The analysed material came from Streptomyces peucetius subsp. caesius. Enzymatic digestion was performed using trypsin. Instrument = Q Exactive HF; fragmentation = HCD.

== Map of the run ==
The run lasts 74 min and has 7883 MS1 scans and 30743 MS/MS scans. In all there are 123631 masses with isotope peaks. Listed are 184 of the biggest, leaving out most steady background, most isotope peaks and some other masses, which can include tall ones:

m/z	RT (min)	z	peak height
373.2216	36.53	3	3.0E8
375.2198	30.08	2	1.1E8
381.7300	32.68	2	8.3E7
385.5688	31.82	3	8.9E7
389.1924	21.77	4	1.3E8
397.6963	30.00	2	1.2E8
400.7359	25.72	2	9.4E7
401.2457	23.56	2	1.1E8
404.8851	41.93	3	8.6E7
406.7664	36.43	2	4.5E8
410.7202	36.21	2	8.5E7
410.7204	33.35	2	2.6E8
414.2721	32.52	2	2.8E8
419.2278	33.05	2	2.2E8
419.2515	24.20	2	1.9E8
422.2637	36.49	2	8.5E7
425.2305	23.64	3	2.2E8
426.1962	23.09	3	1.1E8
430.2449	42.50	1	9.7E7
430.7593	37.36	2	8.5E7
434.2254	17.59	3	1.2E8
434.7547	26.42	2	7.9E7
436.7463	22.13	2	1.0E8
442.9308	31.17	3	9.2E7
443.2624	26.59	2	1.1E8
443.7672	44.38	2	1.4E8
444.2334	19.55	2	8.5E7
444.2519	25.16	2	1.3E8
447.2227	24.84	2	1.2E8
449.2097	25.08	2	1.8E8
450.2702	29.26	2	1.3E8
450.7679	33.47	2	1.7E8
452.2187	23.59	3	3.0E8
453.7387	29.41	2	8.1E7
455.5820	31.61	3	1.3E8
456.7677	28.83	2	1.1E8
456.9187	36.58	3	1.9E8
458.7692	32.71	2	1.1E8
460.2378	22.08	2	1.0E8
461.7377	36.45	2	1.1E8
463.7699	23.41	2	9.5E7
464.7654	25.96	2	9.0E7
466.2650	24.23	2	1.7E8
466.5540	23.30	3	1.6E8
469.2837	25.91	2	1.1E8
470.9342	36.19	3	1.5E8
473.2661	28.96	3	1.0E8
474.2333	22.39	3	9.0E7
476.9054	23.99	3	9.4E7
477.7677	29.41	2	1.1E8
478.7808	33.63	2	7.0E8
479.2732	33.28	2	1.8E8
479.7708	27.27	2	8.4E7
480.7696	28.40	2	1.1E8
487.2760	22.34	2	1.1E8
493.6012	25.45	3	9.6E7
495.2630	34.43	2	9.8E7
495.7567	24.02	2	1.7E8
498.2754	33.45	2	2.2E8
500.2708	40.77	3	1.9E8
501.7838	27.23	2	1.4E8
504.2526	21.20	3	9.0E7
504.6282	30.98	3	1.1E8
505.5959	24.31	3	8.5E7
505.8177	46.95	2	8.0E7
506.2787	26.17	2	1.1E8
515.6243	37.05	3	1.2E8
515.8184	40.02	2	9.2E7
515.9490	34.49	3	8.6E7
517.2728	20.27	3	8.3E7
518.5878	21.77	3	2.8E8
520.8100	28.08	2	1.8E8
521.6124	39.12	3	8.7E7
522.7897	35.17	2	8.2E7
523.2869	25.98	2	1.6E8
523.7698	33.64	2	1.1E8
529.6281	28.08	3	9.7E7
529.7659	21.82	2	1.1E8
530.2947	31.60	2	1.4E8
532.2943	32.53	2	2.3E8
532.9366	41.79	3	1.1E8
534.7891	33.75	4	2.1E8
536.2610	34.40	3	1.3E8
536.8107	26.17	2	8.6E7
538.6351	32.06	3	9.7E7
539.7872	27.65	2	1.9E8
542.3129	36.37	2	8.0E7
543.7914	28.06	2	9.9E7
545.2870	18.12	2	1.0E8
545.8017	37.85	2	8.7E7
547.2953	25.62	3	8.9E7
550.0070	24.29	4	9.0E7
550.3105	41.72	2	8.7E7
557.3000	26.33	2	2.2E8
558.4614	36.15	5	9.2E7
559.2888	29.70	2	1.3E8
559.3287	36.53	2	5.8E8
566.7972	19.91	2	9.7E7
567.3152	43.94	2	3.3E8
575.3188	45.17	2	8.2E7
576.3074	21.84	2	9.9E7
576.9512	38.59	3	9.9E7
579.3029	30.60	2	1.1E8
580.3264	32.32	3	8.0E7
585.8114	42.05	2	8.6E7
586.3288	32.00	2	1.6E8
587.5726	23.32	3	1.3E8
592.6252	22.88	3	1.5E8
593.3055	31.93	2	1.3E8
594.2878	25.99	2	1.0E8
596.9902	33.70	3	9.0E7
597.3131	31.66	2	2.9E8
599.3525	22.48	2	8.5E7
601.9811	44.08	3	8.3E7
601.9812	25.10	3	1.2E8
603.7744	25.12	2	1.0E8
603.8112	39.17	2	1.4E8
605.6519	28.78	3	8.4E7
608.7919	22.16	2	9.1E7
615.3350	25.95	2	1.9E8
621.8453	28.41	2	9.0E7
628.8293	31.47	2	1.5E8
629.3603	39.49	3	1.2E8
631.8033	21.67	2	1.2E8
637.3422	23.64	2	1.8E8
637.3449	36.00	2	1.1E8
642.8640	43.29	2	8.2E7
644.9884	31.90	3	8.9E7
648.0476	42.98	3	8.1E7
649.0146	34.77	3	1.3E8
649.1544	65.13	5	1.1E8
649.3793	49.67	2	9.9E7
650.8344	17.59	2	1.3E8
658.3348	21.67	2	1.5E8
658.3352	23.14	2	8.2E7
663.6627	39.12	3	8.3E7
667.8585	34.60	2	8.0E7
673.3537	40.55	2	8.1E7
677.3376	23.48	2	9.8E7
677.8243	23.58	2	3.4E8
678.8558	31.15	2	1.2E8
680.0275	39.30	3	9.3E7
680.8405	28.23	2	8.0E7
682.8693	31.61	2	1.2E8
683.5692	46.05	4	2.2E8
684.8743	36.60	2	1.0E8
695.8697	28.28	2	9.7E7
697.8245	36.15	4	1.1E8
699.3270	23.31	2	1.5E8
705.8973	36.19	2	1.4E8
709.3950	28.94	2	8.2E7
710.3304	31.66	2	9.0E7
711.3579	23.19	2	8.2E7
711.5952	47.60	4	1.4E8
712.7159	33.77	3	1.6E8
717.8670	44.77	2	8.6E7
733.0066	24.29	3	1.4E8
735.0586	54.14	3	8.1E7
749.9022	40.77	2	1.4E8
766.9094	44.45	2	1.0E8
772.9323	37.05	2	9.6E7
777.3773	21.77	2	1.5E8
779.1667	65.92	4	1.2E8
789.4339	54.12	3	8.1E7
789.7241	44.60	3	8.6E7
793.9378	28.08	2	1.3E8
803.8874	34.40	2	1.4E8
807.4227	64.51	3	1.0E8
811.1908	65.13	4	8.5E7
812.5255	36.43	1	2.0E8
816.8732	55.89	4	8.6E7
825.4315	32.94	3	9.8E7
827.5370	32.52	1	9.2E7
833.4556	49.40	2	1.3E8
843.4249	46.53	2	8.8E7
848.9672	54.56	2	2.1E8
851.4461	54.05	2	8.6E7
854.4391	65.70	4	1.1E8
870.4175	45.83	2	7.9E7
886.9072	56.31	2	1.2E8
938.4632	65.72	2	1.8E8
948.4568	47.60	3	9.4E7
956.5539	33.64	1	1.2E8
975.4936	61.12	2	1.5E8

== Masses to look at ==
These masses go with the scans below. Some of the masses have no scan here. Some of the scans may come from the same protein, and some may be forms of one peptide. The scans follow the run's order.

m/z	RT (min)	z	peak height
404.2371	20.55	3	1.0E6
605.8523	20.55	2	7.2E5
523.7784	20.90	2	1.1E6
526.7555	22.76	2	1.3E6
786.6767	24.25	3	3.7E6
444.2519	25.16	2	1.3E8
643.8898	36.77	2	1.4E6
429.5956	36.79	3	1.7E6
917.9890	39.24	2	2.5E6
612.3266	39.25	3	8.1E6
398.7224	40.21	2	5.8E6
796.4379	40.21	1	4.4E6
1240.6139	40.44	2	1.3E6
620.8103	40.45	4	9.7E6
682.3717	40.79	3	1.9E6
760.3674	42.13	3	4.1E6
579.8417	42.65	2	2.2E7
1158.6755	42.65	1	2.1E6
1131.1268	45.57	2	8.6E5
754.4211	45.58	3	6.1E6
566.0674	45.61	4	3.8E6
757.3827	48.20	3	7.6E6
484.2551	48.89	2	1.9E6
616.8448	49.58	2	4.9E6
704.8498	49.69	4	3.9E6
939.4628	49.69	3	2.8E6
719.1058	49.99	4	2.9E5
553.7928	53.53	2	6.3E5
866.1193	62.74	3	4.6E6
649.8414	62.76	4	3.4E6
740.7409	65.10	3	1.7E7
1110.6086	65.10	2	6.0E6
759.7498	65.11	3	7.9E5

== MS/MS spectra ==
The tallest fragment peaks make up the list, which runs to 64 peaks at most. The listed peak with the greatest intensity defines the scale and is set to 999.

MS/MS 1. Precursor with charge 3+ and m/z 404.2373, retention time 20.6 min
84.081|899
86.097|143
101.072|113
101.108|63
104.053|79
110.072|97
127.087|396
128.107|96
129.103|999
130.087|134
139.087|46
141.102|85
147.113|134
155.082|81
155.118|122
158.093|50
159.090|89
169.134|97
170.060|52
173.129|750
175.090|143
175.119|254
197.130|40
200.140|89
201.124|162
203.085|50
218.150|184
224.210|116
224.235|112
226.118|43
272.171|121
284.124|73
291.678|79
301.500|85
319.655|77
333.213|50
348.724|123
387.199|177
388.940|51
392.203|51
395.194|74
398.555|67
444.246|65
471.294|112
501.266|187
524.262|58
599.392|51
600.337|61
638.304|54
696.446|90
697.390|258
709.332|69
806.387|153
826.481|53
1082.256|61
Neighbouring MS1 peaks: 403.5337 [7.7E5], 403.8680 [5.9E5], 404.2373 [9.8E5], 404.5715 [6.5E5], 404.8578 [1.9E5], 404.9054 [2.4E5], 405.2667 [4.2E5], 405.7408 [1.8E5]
Top hit: KWAKPVGPEAK [99%]
Fragment matches: 84.081 immonium K-17, 101.108 a(1), 129.103 y(1)-18, 130.087 y(1)-17, 147.113 y(1), 158.093 b(2)^2, 159.090 immonium W, 200.140 y(2)-18, 201.124 y(2)-17, 218.150 y(2), 444.246 y(4), 501.266 y(5), 600.337 y(6), 697.390 y(7)
Apparently also in the isolation window: TVAMPANHPDR (3+), giving 175.119 y(1), 387.199 y(3), 524.262 y(4), 638.304 y(5), 806.387 y(7)

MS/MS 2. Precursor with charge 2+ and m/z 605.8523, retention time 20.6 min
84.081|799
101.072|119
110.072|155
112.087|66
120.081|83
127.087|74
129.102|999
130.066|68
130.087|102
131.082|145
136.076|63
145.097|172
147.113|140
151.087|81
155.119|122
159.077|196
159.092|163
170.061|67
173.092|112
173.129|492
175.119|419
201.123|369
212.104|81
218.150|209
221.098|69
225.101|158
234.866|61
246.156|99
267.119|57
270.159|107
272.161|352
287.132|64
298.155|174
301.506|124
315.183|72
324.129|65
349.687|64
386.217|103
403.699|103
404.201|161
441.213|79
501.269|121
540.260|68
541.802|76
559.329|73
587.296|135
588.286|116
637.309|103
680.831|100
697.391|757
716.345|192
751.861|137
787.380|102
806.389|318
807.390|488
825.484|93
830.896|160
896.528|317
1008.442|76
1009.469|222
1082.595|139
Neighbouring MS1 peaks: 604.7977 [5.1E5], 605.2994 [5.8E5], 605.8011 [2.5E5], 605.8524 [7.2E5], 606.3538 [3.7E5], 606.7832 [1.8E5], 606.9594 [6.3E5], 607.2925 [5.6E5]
The same neutral mass as scan 1, in a different charge state and at about the same time. Recurring here: scan 1's y(1), y(2), y(5) and y(7).
Top hit: KWAKPVGPEAK [99%]
Fragment matches: 84.081 immonium K-17, 129.102 y(1)-18, 130.087 y(1)-17, 147.113 y(1), 159.092 immonium W, 201.123 y(2)-17, 218.150 y(2), 298.155 b(2)-17, 315.183 b(2), 386.217 b(3), 501.269 y(5), 541.802 y(10)^2, 697.391 y(7), 825.484 y(8), 896.528 y(9), 1082.595 y(10)

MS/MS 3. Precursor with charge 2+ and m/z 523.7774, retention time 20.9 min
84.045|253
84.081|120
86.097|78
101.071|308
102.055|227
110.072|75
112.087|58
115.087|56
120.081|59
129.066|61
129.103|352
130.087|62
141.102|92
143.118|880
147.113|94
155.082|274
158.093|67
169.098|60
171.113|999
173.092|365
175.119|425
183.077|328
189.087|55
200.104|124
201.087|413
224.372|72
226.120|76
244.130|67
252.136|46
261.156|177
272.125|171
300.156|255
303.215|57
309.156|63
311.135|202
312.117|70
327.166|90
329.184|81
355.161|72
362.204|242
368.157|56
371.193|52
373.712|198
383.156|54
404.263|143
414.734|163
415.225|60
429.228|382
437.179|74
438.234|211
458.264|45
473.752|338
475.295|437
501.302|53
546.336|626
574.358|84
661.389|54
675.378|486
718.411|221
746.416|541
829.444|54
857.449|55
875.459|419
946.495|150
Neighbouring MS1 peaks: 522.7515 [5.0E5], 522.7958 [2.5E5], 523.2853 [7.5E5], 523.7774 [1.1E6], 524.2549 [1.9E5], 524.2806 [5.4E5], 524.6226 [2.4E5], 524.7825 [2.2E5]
Top hit: EAQGSVLTNK [99%]
Protein: Serine hydroxymethyltransferase (glyA, A0ABY6IC25)
Fragment matches: 84.045 immonium E-18, 84.081 immonium K-17, 86.097 immonium L/I, 101.071 immonium Q, 102.055 a(1), 129.103 y(1)-18, 130.087 y(1)-17, 147.113 y(1), 173.092 a(2), 183.077 b(2)-18, 201.087 b(2), 244.130 y(2)-17, 261.156 y(2), 311.135 b(3)-18, 312.117 b(3)-17, 329.184 int(LTN), 362.204 y(3), 368.157 b(4)-18, 414.734 y(8)-18^2, 415.225 y(8)-17^2, 458.264 y(4)-17, 574.358 y(5), 661.389 y(6), 718.411 y(7), 829.444 y(8)-17

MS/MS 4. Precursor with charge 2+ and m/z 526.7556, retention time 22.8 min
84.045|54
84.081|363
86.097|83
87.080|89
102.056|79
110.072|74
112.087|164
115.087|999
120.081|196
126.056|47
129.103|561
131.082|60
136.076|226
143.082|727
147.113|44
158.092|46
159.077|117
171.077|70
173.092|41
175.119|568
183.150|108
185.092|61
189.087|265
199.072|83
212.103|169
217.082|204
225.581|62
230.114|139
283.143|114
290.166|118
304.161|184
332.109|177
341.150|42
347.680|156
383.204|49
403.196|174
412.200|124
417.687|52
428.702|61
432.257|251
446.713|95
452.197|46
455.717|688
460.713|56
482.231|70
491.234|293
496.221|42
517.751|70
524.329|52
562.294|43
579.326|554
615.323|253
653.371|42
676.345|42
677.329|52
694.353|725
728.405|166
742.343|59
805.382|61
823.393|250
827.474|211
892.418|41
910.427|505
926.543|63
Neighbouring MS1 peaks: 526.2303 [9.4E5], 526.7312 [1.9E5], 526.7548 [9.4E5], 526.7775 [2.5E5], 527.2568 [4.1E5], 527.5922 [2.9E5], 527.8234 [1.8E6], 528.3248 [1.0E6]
Top hit: AASEDFKER [99%]
Protein: Serine hydroxymethyltransferase (glyA, A0ABY6IC25)
Fragment matches: 84.045 immonium E-18, 84.081 immonium K-17, 102.056 immonium E, 112.087 immonium R-17, 115.087 a(2), 120.081 immonium F, 131.082 int(AS-28), 143.082 b(2), 158.092 y(1)-17, 159.077 int(AS), 175.119 y(1), 189.087 int(SE-28), 199.072 int(SE-18), 212.103 b(3)-18, 217.082 int(SE), 230.114 b(3), 290.166 y(4)^2, 304.161 y(2), 332.109 int(SED), 341.150 b(4)-18, 347.680 y(5)^2, 403.196 y(6)-18^2, 412.200 y(6)^2, 432.257 y(3), 446.713 y(7)-18^2, 455.717 y(7)^2, 482.231 y(8)-18^2, 491.234 y(8)^2, 517.751 precursor-18^2, 562.294 y(4)-17, 579.326 y(4), 676.345 y(5)-18, 677.329 y(5)-17, 694.353 y(5), 805.382 y(6)-18, 823.393 y(6), 892.418 y(7)-18, 910.427 y(7)

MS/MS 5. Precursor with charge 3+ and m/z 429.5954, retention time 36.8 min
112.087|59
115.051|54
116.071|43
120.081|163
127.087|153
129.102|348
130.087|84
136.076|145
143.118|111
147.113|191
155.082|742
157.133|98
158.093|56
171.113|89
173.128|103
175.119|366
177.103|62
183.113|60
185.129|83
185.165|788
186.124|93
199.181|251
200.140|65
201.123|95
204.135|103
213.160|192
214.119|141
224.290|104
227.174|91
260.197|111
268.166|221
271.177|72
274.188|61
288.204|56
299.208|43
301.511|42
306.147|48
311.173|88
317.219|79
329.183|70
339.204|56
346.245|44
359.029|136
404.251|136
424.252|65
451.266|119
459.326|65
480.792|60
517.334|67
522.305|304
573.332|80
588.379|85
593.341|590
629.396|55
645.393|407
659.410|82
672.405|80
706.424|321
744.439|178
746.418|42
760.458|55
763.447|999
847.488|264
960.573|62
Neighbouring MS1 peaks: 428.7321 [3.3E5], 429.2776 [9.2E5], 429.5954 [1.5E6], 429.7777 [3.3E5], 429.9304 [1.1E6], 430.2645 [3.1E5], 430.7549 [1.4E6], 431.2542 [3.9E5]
Top hit: GGVILSTAELAKK [90%]
Protein: Serine hydroxymethyltransferase (glyA, A0ABY6IC25)
Fragment matches: 115.051 b(2), 129.102 y(1)-18, 130.087 y(1)-17, 147.113 y(1), 186.124 a(3), 214.119 b(3), 346.245 y(3), 424.252 y(8)^2, 459.326 y(4), 480.792 y(9)^2, 588.379 y(5), 659.410 y(6), 760.458 y(7), 847.488 y(8), 960.573 y(9)

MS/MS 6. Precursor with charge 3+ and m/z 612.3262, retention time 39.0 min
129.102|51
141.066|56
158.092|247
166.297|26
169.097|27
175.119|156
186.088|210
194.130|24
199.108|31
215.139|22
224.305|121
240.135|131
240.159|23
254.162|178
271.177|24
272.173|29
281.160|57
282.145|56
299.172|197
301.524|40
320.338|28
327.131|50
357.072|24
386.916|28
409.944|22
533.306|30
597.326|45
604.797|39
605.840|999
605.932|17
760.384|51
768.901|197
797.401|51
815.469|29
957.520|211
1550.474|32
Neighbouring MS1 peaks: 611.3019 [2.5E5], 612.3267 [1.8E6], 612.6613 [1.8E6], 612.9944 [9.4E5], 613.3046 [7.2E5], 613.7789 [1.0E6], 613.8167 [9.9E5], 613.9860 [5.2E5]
Top hit: NAIPNDPRPPMVTSGLR [90%]
Protein: Serine hydroxymethyltransferase (glyA, A0ABY6IC25)
Fragment matches: 158.092 a(2), 175.119 y(1), 186.088 b(2), 254.162 int(PR), 271.177 a(3), 281.160 b(3)-18, 282.145 b(3)-17, 299.172 b(3), 327.131 int(PND), 533.306 y(5), 597.326 y(11)-17^2, 605.840 y(11)^2, 760.384 y(14)-17^2, 768.901 y(14)^2, 957.520 y(9)

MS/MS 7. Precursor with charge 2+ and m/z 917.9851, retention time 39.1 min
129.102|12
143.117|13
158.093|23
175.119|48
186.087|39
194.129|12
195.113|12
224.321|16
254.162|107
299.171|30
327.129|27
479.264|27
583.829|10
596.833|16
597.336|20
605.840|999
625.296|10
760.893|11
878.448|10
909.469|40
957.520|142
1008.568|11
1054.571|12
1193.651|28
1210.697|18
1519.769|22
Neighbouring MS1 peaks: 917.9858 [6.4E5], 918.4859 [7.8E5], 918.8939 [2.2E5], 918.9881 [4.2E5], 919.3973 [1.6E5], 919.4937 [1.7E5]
The same neutral mass as scan 6, at another charge and at about the same time. Recurring here: scan 6's b(2), b(3), y(1), y(9) and y(11)^2.
Top hit: NAIPNDPRPPMVTSGLR [90%]
Protein: Serine hydroxymethyltransferase (glyA, A0ABY6IC25)
Fragment matches: 158.093 a(2), 175.119 y(1), 186.087 b(2), 195.113 int(PP), 254.162 int(PR), 299.171 b(3), 327.129 int(PND), 479.264 y(9)^2, 596.833 y(11)-18^2, 597.336 y(11)-18^2 13C, 605.840 y(11)^2, 625.296 b(6), 878.448 b(8), 909.469 precursor-17^2, 957.520 y(9), 1193.651 y(11)-17, 1519.769 y(14)-17

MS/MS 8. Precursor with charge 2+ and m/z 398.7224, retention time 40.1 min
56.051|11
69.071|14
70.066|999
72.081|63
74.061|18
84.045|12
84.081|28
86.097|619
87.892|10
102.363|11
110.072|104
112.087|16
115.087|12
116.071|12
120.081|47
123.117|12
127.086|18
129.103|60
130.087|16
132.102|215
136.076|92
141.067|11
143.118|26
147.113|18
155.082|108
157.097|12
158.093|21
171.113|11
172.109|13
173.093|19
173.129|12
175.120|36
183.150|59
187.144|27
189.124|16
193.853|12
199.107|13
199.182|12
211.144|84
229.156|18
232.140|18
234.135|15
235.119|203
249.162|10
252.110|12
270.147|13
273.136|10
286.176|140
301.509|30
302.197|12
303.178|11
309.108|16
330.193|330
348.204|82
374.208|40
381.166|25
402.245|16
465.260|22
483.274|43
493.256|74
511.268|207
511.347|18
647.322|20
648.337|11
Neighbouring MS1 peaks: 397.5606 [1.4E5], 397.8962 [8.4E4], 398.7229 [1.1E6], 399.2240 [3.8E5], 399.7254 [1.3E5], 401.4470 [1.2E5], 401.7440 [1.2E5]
Top hit: HPLYPGL [95%]
Protein: Serine hydroxymethyltransferase (glyA, A0ABY6IC25)
Fragment matches: 70.066 immonium P, 86.097 immonium L/I, 110.072 immonium H, 127.086 int(PG-28), 132.102 y(1), 136.076 immonium Y, 155.082 int(PG), 171.113 y(2)-18, 183.150 int(PL-28), 189.124 y(2), 211.144 int(PL), 235.119 b(2), 286.176 y(3), 330.193 b(3)-18, 348.204 b(3), 374.208 int(PLY), 483.274 a(4), 493.256 b(4)-18, 511.268 b(4)

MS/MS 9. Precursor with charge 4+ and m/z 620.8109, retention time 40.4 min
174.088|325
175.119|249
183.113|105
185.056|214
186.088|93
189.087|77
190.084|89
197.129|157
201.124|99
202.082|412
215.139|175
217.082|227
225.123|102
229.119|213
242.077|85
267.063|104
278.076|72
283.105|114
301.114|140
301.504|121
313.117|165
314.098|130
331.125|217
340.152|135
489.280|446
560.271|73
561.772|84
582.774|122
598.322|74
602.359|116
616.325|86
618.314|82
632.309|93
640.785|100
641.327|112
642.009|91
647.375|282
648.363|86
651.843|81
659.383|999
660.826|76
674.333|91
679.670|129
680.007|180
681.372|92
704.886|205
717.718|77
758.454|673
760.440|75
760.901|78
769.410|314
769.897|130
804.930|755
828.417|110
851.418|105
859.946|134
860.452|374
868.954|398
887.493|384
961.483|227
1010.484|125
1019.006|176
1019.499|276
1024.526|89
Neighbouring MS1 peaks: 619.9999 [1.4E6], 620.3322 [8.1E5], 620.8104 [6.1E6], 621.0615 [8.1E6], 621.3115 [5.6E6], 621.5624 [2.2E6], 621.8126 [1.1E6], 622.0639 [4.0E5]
Top hit: NSELDGQQAEDRLHEVGITVNR [99%]
Protein: Serine hydroxymethyltransferase (glyA, A0ABY6IC25)
Fragment matches: 174.088 a(2), 175.119 y(1), 183.113 int(TV-18), 185.056 b(2)-17, 186.088 int(GQ), 189.087 int(SE-28), 197.129 int(IT-18), 201.124 int(TV), 202.082 b(2), 215.139 int(IT), 217.082 int(SE), 229.119 int(LD), 301.114 int(DGQ), 313.117 b(3)-18, 314.098 b(3)-17, 331.125 b(3), 489.280 y(4), 602.359 y(5), 641.327 y(17)^3, 647.375 y(11)^2, 659.383 y(6), 679.670 y(18)^3, 680.007 y(18)^3 13C, 704.886 y(12)^2, 758.454 y(7), 760.901 y(13)-17^2, 769.410 y(13)^2, 804.930 y(14)^2, 859.946 y(15)-18^2, 860.452 y(15)-17^2, 868.954 y(15)^2, 887.493 y(8), 961.483 y(17)^2, 1010.484 y(18)-17^2, 1019.006 y(18)^2, 1019.499 y(18)^2 13C

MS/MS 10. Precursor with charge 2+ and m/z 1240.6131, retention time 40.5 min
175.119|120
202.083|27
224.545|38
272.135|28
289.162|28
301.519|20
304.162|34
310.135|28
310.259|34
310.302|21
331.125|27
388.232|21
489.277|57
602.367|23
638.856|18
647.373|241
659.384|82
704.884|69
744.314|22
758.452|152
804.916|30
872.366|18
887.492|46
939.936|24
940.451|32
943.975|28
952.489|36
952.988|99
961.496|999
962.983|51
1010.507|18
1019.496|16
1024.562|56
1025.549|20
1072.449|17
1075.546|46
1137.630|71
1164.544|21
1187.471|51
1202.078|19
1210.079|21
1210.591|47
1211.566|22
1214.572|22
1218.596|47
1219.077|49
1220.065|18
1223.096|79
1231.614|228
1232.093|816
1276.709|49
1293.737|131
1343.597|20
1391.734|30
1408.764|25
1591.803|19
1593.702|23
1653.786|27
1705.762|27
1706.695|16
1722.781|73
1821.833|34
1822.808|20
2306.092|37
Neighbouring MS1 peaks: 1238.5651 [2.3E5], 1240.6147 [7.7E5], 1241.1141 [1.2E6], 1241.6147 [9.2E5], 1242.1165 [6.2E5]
Same neutral mass as scan 9, in a different charge state and at about the same time. The peaks in common include that scan's y(5), y(6), y(7), y(8), y(11)^2, y(12)^2, y(14)^2 and y(17)^2.
Top hit: NSELDGQQAEDRLHEVGITVNR [99%]
Protein: Serine hydroxymethyltransferase (glyA, A0ABY6IC25)
Fragment matches: 175.119 y(1), 202.083 b(2), 272.135 y(2)-17, 289.162 y(2), 331.125 b(3), 388.232 y(3), 489.277 y(4), 602.367 y(5), 638.856 y(11)-17^2, 647.373 y(11)^2, 659.384 y(6), 704.884 y(12)^2, 744.314 b(7), 758.452 y(7), 804.916 y(14)^2, 872.366 b(8), 887.492 y(8), 939.936 b(17)^2, 952.489 y(17)-18^2, 952.988 y(17)-17^2, 961.496 y(17)^2, 1010.507 y(18)-17^2, 1024.562 y(9), 1072.449 b(10), 1075.546 y(19)^2, 1137.630 y(10), 1187.471 b(11), 1231.614 precursor-18^2, 1232.093 precursor-17^2, 1276.709 y(11)-17, 1293.737 y(11), 1343.597 b(12), 1391.734 y(12)-17, 1408.764 y(12), 1591.803 y(14)-17, 1593.702 b(14), 1705.762 b(15)-17, 1722.781 b(15), 1821.833 b(16), 2306.092 b(21)

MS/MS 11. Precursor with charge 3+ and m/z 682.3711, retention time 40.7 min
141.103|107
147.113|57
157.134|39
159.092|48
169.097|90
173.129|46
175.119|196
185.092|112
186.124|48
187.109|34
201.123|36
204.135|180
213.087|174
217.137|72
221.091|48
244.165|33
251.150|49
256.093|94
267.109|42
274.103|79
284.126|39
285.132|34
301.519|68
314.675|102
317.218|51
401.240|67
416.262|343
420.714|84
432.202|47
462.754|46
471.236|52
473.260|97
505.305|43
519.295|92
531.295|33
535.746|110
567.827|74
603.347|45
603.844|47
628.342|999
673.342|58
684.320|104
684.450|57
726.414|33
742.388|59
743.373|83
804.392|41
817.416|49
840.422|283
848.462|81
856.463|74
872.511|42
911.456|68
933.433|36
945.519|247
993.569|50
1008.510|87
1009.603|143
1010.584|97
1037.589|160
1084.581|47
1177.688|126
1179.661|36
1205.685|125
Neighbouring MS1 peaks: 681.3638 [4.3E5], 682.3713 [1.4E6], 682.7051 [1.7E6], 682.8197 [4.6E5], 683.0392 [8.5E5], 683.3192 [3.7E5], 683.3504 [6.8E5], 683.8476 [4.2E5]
Top hit: YGIHVRPTLPAPDPDAAVR [99%]
Fragment matches: 141.103 int(PA-28), 169.097 int(PA), 175.119 y(1), 185.092 int(PD-28), 213.087 int(PD), 221.091 b(2), 251.150 int(IH), 284.126 int(APD), 314.675 y(6)^2, 416.262 y(4), 420.714 y(8)^2, 462.754 b(8)^2, 471.236 b(4), 519.295 b(9)^2, 531.295 y(5), 567.827 b(10)^2, 603.347 b(11)^2, 603.844 b(11)^2 13C, 628.342 y(6), 726.414 b(6), 743.373 y(7), 840.422 y(8), 856.463 y(16)^2, 911.456 y(9), 1008.510 y(10), 1037.589 b(9), 1177.688 a(11), 1205.685 b(11)
Apparently also in the isolation window: FFHEEDGWIGK (2+), giving 147.113 y(1), 204.135 y(2), 317.218 y(3), 432.202 b(3), 804.392 y(7), 933.433 y(8)

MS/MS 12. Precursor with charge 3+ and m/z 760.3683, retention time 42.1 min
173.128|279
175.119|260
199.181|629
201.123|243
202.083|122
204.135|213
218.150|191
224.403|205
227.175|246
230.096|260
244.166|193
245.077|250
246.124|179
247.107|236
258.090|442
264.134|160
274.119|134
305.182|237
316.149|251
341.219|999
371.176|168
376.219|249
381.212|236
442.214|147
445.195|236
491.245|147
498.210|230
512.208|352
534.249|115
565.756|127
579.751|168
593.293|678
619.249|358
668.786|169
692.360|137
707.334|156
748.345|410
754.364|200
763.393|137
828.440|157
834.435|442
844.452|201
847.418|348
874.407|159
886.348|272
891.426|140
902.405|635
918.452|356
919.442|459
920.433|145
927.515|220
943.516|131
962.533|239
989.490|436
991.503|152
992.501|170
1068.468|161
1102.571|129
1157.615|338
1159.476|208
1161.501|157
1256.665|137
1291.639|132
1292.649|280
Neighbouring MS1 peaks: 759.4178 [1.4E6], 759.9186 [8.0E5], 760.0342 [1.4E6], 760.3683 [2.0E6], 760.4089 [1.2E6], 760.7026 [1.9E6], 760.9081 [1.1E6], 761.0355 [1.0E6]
Top hit: RYYGGC[Carbamidomethyl]EHVDVVEQIAIDR [90%]
Protein: Serine hydroxymethyltransferase (glyA, A0ABY6IC25)
Fragment matches: 175.119 y(1), 512.208 b(8)^2, 619.249 b(10)^2, 668.786 b(11)^2, 754.364 precursor-18^3, 844.452 y(7), 886.348 b(7), 943.516 y(8), 1157.615 y(10), 1256.665 y(11)
Apparently also in the isolation window: QYEEGRGVPC[Carbamidomethyl]IAAVEQDATGK (3+), giving 204.135 y(2), 305.182 y(3), 376.219 y(4), 491.245 y(5), 748.345 y(7), 918.452 y(9), 989.490 y(10), 1102.571 y(11)

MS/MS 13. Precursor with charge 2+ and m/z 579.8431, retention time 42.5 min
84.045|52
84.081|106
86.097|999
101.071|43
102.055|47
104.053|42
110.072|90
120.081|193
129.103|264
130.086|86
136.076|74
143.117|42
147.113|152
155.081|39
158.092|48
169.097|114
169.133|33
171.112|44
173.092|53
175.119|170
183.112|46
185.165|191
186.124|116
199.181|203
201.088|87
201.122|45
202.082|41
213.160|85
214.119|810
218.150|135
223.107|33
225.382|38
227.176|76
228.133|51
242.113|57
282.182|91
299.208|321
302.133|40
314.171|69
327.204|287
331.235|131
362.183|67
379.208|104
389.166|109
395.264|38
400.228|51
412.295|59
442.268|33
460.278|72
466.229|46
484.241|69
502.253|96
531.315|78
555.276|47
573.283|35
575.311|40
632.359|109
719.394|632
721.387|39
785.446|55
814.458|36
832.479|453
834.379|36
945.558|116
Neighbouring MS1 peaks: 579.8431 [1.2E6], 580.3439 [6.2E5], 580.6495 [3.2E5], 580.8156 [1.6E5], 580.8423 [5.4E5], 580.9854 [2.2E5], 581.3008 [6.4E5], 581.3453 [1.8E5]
Compared with scan 5, this peptide measures about 128.09 Da lighter. Shared peaks include scan 5's b(3) and y(1). Moved by the same mass: scan 5's y(3) to 218.150 (y(2) here), y(4) to 331.235 (y(3) here), y(5) to 460.278 (y(4) here), y(6) to 531.315 (y(5) here), y(7) to 632.359 (y(6) here).
Top hit: GGVILSTAELAK [99%]
Protein: Serine hydroxymethyltransferase (glyA, A0ABY6IC25)
Fragment matches: 84.045 immonium E-18, 84.081 immonium K-17, 86.097 immonium L/I, 102.055 immonium E, 129.103 y(1)-18, 130.086 y(1)-17, 147.113 y(1), 155.081 int(TA-18), 173.092 int(TA), 185.165 int(VI-28), 186.124 a(3), 199.181 int(IL-28), 201.088 int(AE), 201.122 y(2)-17, 213.160 int(VI), 214.119 b(3), 218.150 y(2), 227.176 int(IL), 299.208 a(4), 302.133 int(TAE), 314.171 int(AEL), 327.204 b(4), 331.235 y(3), 389.166 int(STAE), 442.268 y(4)-18, 460.278 y(4), 531.315 y(5), 632.359 y(6), 719.394 y(7), 832.479 y(8), 945.558 y(9)

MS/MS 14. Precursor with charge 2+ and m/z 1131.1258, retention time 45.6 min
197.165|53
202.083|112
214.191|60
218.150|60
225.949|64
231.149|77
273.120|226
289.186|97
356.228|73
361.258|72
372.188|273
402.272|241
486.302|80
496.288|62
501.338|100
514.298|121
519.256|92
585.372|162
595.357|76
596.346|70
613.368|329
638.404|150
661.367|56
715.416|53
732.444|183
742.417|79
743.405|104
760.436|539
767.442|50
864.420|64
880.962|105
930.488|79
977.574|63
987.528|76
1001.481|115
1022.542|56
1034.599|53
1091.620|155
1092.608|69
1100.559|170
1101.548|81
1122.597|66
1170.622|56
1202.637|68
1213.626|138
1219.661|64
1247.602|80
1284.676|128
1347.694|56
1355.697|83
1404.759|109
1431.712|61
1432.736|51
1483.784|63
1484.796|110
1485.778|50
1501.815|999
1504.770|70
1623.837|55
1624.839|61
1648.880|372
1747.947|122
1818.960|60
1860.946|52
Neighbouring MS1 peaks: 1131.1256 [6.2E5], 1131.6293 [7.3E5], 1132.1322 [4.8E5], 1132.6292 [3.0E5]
Top hit: KINSAVFPGQQGGPLEHVIAAK [99%]
Protein: Serine hydroxymethyltransferase (glyA, A0ABY6IC25)
Fragment matches: 202.083 int(NS), 214.191 a(2), 218.150 y(2), 273.120 int(NSA), 289.186 y(3), 356.228 b(3), 372.188 int(NSAV), 402.272 y(4), 486.302 a(5), 496.288 b(5)-18, 501.338 y(5), 514.298 b(5), 585.372 a(6), 595.357 b(6)-18, 596.346 b(6)-17, 613.368 b(6), 638.404 y(6), 732.444 a(7), 742.417 b(7)-18, 743.405 b(7)-17, 760.436 b(7), 767.442 y(7), 880.962 b(17)^2, 930.488 b(18)^2, 977.574 y(9), 1022.542 b(20)^2, 1034.599 y(10), 1091.620 y(11), 1122.597 precursor-17^2, 1170.622 b(11), 1202.637 y(12)-17, 1219.661 y(12), 1284.676 b(13), 1404.759 y(14), 1483.784 y(15)-18, 1484.796 y(15)-17, 1501.815 y(15), 1623.837 b(16), 1624.839 b(16) 13C, 1648.880 y(16), 1747.947 y(17), 1818.960 y(18)

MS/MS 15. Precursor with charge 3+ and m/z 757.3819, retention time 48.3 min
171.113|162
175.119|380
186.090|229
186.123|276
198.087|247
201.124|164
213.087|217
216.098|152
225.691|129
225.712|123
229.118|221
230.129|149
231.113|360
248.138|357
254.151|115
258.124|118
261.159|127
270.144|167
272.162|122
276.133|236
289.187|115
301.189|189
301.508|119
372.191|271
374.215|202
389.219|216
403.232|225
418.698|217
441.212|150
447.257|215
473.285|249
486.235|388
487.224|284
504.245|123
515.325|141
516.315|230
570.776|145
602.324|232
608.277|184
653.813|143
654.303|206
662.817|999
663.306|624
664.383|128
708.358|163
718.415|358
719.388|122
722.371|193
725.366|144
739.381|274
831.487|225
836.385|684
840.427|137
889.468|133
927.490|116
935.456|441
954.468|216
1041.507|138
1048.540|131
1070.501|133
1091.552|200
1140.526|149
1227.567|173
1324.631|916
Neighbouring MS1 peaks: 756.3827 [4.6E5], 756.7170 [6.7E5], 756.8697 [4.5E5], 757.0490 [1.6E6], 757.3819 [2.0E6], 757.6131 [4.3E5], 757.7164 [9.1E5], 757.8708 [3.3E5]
Top hit: not identified

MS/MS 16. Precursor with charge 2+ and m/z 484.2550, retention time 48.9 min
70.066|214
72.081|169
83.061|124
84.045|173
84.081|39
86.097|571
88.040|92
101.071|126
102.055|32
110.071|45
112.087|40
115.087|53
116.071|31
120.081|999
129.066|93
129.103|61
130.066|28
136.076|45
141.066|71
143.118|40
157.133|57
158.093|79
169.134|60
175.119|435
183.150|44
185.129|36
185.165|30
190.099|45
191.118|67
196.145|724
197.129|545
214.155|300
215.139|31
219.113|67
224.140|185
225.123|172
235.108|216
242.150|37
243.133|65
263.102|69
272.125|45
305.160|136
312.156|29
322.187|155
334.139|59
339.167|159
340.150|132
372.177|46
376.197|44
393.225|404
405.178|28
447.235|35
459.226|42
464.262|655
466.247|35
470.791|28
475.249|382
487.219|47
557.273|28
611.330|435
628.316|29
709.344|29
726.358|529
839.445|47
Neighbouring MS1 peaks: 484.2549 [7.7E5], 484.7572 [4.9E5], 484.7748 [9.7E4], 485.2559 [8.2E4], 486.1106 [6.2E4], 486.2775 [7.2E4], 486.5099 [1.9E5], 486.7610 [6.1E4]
Top hit: QLDFAAFR [99%]
Protein: Serine hydroxymethyltransferase (glyA, A0ABY6IC25)
Fragment matches: 84.045 immonium Q-17, 86.097 immonium L/I, 88.040 immonium D, 101.071 a(1), 112.087 immonium R-17, 120.081 immonium F, 158.093 y(1)-17, 175.119 y(1), 191.118 int(FA-28), 214.155 a(2), 219.113 int(FA), 224.140 b(2)-18, 225.123 b(2)-17, 235.108 int(DF-28), 242.150 b(2), 263.102 int(DF), 305.160 y(2)-17, 322.187 y(2), 334.139 int(DFA), 339.167 b(3)-18, 340.150 b(3)-17, 376.197 y(3)-17, 393.225 y(3), 405.178 int(DFAA), 447.235 y(4)-17, 464.262 y(4), 475.249 precursor-18^2, 487.219 b(4)-17, 557.273 b(5)-18, 611.330 y(5), 726.358 y(6), 839.445 y(7)

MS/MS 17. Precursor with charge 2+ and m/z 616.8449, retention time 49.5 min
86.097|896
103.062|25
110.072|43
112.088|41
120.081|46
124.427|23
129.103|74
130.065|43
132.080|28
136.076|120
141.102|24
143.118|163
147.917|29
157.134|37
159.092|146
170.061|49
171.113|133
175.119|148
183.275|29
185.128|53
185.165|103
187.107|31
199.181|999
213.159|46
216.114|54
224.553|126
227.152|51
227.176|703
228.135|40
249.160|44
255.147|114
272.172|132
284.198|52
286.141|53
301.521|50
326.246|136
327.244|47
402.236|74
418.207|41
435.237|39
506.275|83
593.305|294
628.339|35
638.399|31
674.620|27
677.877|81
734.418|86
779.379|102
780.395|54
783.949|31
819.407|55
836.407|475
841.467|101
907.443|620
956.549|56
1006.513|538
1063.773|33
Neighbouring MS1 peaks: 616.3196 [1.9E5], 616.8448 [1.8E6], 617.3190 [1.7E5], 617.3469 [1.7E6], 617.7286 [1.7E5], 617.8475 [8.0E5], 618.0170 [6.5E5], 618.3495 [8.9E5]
Top hit: LIVAGWSAYPR [99%]
Protein: Serine hydroxymethyltransferase (glyA, A0ABY6IC25)
Fragment matches: 86.097 immonium L/I, 112.088 immonium R-17, 136.076 immonium Y, 143.118 int(VA-28), 159.092 immonium W, 171.113 int(VA), 175.119 y(1), 185.165 int(IV-28), 199.181 a(2), 213.159 int(IV), 227.176 b(2), 228.135 int(VAG), 255.147 y(2)-17, 272.172 y(2), 284.198 int(IVA), 326.246 b(3), 418.207 y(3)-17, 435.237 y(3), 506.275 y(4), 593.305 y(5), 779.379 y(6), 836.407 y(7), 907.443 y(8), 1006.513 y(9)

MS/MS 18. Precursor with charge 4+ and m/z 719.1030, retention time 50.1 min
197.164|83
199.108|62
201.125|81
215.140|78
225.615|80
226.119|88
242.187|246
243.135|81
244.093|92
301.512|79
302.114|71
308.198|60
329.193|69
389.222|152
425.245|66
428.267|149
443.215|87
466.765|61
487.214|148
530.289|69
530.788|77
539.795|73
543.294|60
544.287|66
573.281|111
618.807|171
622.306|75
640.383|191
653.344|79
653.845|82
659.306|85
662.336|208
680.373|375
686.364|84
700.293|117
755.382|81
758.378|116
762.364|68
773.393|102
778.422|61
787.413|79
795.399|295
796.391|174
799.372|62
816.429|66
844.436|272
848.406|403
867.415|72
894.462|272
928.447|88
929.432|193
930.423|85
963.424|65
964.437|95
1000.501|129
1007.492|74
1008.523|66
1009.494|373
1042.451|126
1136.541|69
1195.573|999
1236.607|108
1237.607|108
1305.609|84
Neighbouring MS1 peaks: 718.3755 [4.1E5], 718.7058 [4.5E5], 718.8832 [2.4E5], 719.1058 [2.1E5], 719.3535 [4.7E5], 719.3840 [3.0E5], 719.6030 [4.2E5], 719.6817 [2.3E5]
Top hit: [Carbamidomethyl]-RIDMLSAYETTGELPPIPAHHPQQD [15%]; else RIDM[Carbamidomethyl]LSAYETTGELPPIPAHHPQQD [10%]; else RID[Carbamidomethyl]MLSAYETTGELPPIPAHHPQQD [5%]
The fragments leave the site open.
Fragment matches, taking the likeliest candidate: 244.093 y(2)-18, 308.198 int(LPP), 443.215 int(PAHH), 487.214 y(4), 573.281 b(4), 618.807 y(11)^2, 686.364 b(5), 755.382 b(6)-18, 773.393 b(6), 796.391 b(21)^3, 844.436 b(7), 929.432 y(8), 1007.492 b(8), 1136.541 b(9), 1236.607 y(11), 1237.607 b(10)

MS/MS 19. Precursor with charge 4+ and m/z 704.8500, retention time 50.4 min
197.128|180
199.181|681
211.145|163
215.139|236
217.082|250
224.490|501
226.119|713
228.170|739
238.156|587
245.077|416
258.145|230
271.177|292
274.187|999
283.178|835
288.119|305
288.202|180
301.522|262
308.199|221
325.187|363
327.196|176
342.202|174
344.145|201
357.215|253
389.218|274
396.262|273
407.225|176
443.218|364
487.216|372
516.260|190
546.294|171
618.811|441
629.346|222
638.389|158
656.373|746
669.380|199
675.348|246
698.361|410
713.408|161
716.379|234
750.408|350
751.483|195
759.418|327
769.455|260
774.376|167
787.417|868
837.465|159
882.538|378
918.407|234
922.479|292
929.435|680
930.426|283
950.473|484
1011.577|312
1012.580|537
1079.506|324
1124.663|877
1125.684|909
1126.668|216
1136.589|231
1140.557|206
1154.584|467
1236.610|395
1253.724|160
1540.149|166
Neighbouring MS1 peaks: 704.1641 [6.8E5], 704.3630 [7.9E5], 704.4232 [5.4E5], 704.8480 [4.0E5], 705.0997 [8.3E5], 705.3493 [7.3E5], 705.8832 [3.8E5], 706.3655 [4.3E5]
Top hit: RIDMLSAYETTGELPPIPAHHPQQD [90%]
Fragment matches: 245.077 y(2)-17, 288.119 int(TGE), 308.199 int(LPP), 443.218 int(PAHH), 487.216 y(4), 516.260 b(4), 618.811 y(11)^2, 629.346 b(5), 675.348 y(12)^2, 698.361 b(6)-18, 716.379 b(6), 759.418 a(7), 787.417 b(7), 922.479 a(8), 929.435 y(8), 950.473 b(8), 1079.506 b(9), 1236.610 y(11)

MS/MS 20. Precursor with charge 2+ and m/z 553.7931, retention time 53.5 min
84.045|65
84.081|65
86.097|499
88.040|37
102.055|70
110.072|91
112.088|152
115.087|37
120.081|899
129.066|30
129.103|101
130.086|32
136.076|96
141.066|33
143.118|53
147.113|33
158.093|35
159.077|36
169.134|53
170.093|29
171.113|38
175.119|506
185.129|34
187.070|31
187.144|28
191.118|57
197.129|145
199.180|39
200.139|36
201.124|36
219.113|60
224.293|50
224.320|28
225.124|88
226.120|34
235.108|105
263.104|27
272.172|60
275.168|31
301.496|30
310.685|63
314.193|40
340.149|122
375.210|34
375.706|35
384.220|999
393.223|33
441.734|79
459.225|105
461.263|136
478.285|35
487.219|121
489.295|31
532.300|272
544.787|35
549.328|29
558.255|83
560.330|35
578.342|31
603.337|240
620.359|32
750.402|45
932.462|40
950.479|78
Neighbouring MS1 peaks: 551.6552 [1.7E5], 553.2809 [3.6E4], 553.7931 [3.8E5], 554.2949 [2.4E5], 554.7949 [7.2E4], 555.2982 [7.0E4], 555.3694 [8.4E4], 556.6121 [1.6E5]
Top hit: [Gln->pyro-Glu]-QLDFAAFRR [99%]
Protein: Serine hydroxymethyltransferase (glyA, A0ABY6IC25)
Fragment matches: 84.045 a(1), 86.097 immonium L/I, 88.040 immonium D, 112.088 immonium R-17, 120.081 immonium F, 158.093 y(1)-17, 175.119 y(1), 191.118 int(FA-28), 197.129 a(2), 219.113 int(FA), 225.124 b(2), 235.108 int(DF-28), 263.104 int(DF), 275.168 y(4)^2, 310.685 y(5)^2, 314.193 y(2)-17, 340.149 b(3), 375.706 y(6)-17^2, 384.220 y(6)^2, 441.734 y(7)^2, 459.225 a(4), 461.263 y(3)-17, 478.285 y(3), 487.219 b(4), 532.300 y(4)-17, 544.787 precursor-18^2, 549.328 y(4), 558.255 b(5), 603.337 y(5)-17, 620.359 y(5), 750.402 y(6)-17, 932.462 b(8)

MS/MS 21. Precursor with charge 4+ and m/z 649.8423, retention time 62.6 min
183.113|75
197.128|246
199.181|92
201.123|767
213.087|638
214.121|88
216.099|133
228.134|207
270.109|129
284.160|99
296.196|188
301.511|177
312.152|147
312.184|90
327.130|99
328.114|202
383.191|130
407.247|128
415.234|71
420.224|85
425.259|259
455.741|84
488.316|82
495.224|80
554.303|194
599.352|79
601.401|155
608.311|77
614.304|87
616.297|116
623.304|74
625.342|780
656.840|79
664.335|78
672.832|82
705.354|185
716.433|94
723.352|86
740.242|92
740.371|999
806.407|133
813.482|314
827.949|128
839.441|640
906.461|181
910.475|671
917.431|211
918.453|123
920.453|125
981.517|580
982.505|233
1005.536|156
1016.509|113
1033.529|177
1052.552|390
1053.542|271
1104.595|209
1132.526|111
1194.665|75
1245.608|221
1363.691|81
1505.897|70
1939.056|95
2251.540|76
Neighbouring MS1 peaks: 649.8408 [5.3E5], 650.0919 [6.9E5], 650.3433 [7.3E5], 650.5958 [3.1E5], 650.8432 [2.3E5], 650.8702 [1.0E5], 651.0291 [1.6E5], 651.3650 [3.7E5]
Top hit: SLLNTPLHELDPDVAAAVDAELHR [99%]
Protein: Serine hydroxymethyltransferase (glyA, A0ABY6IC25)
Fragment matches: 183.113 b(2)-18, 201.123 b(2), 213.087 int(DP), 216.099 int(NT), 228.134 int(LN), 296.196 b(3)-18, 312.184 y(2), 328.114 int(DPD), 383.191 int(PDVA), 420.224 y(7)^2, 425.259 y(3), 455.741 y(8)^2, 495.224 int(HELD), 554.303 y(4), 608.311 y(5)-17, 625.342 y(5), 656.840 b(12)-18^2, 705.354 int(PLHELD), 723.352 y(6)-17, 740.371 y(6), 839.441 y(7), 910.475 y(8), 920.453 y(17)-18^2, 981.517 y(9), 1005.536 b(9), 1052.552 y(10), 1363.691 y(13)

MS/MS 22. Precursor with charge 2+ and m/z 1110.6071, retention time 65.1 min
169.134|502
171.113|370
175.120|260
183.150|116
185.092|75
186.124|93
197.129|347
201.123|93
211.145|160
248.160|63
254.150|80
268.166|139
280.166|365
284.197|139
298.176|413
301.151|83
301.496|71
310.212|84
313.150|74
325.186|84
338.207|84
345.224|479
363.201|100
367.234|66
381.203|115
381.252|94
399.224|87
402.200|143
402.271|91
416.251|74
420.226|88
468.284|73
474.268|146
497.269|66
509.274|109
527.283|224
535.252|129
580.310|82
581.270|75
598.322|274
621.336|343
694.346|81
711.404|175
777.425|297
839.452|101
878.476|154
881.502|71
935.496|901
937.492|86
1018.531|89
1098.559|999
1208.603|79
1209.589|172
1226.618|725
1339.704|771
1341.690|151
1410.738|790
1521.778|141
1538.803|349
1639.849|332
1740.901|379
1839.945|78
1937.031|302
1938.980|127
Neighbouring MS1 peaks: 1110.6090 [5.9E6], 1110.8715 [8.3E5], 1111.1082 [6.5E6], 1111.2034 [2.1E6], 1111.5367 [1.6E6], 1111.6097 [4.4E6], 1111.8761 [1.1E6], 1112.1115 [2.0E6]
Top hit: AVLPVTTQALQYGTGVFEGIR [99%]
Fragment matches: 169.134 int(PV-28), 171.113 b(2), 175.120 y(1), 183.150 int(LP-28), 197.129 int(PV), 201.123 int(VT), 211.145 int(LP), 280.166 int(PVT-18), 284.197 b(3), 298.176 int(PVT), 301.151 int(TQA), 310.212 int(VLP), 345.224 y(3), 381.252 b(4), 399.224 int(PVTT), 402.200 int(TTQA), 474.268 y(4), 527.283 int(PVTTQ), 598.322 int(PVTTQA), 621.336 y(5), 777.425 y(7), 878.476 y(8), 881.502 b(9), 935.496 y(9), 1098.559 y(10), 1208.603 y(11)-18, 1209.589 y(11)-17, 1226.618 y(11), 1339.704 y(12), 1410.738 y(13), 1521.778 y(14)-17, 1538.803 y(14), 1639.849 y(15), 1740.901 y(16), 1839.945 y(17), 1937.031 y(18)

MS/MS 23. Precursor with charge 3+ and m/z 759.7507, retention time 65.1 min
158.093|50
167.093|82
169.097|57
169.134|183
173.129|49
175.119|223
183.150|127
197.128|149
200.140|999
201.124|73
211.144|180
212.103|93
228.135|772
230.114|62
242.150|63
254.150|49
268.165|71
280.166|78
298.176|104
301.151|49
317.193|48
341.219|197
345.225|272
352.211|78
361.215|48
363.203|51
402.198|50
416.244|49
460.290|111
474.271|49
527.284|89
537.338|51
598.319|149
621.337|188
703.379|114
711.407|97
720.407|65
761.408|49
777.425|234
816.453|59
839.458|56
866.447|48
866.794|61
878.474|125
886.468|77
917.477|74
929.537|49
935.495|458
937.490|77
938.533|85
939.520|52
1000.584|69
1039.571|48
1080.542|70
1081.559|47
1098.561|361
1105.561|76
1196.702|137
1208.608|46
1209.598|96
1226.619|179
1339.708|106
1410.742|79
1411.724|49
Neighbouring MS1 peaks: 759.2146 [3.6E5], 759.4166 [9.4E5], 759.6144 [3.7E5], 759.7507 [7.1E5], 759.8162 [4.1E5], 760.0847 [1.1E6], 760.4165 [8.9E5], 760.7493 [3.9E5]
Against scan 22, the neutral mass is about 57.03 Da heavier. Recurring here: that scan's y(5), y(7), y(8), y(9), y(10), y(11), y(12) and y(13). Shifted by that mass: that scan's b(3) to 341.219, b(9) to 938.533.
Top hit: [Carbamidomethyl]-AVLPVTTQALQYGTGVFEGIR [70%]
Fragment matches: 158.093 y(1)-17, 169.134 int(PV-28), 173.129 int(VT-28), 175.119 y(1), 183.150 int(LP-28), 197.128 int(PV), 200.140 a(2), 201.124 int(VT), 211.144 int(LP), 212.103 int(TQ-18), 228.135 b(2), 230.114 int(TQ), 242.150 int(LQ), 280.166 int(PVT-18), 298.176 int(PVT), 301.151 int(TQA), 341.219 b(3), 345.225 y(3), 402.198 int(TTQA), 474.271 y(4), 527.284 int(PVTTQ), 537.338 b(5), 598.319 int(PVTTQA), 621.337 y(5), 703.379 y(6)-17, 720.407 y(6), 777.425 y(7), 878.474 y(8), 917.477 y(9)-18, 935.495 y(9), 938.533 b(9), 1080.542 y(10)-18, 1098.561 y(10), 1208.608 y(11)-18, 1209.598 y(11)-17, 1226.619 y(11), 1339.708 y(12), 1410.742 y(13)

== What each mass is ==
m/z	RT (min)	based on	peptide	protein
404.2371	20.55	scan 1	KWAKPVGPEAK	-
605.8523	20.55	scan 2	KWAKPVGPEAK	-
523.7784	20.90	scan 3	EAQGSVLTNK	glyA
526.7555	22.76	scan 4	AASEDFKER	glyA
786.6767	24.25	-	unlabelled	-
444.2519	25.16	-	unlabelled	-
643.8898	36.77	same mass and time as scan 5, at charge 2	GGVILSTAELAKK	glyA
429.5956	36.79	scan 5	GGVILSTAELAKK	glyA
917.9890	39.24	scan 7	NAIPNDPRPPMVTSGLR	glyA
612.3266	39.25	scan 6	NAIPNDPRPPMVTSGLR	glyA
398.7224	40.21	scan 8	HPLYPGL	glyA
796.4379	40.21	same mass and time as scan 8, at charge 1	HPLYPGL	glyA
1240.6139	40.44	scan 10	NSELDGQQAEDRLHEVGITVNR	glyA
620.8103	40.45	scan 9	NSELDGQQAEDRLHEVGITVNR	glyA
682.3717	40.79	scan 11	YGIHVRPTLPAPDPDAAVR	-
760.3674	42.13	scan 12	RYYGGC[Carbamidomethyl]EHVDVVEQIAIDR	glyA
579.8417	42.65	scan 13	GGVILSTAELAK	glyA
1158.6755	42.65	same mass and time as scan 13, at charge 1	GGVILSTAELAK	glyA
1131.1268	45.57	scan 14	KINSAVFPGQQGGPLEHVIAAK	glyA
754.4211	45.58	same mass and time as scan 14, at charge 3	KINSAVFPGQQGGPLEHVIAAK	glyA
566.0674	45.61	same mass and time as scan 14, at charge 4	KINSAVFPGQQGGPLEHVIAAK	glyA
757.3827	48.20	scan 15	unlabelled	-
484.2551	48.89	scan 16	QLDFAAFR	glyA
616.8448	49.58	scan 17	LIVAGWSAYPR	glyA
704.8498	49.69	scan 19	RIDMLSAYETTGELPPIPAHHPQQD	-
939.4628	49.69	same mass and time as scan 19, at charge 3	RIDMLSAYETTGELPPIPAHHPQQD	-
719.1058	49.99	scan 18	[Carbamidomethyl]-RIDMLSAYETTGELPPIPAHHPQQD (only a guess)	-
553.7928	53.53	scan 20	[Gln->pyro-Glu]-QLDFAAFRR	glyA
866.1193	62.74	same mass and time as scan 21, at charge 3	SLLNTPLHELDPDVAAAVDAELHR	glyA
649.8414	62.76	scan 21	SLLNTPLHELDPDVAAAVDAELHR	glyA
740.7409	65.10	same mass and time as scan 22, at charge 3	AVLPVTTQALQYGTGVFEGIR	-
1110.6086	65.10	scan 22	AVLPVTTQALQYGTGVFEGIR	-
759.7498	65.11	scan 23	[Carbamidomethyl]-AVLPVTTQALQYGTGVFEGIR (uncertain)	-

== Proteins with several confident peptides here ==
- Scans 3, 4, 5, 6, 7, 8, 9, 10, 12, 13, 14, 16, 17, 20 and 21: 13 peptides of Serine hydroxymethyltransferase (glyA, A0ABY6IC25). These scans cover residues 2-25, 45-54, 63-81, 170-189, 237-270, 277-285, 328-366 and 413-419 of its 419 residues.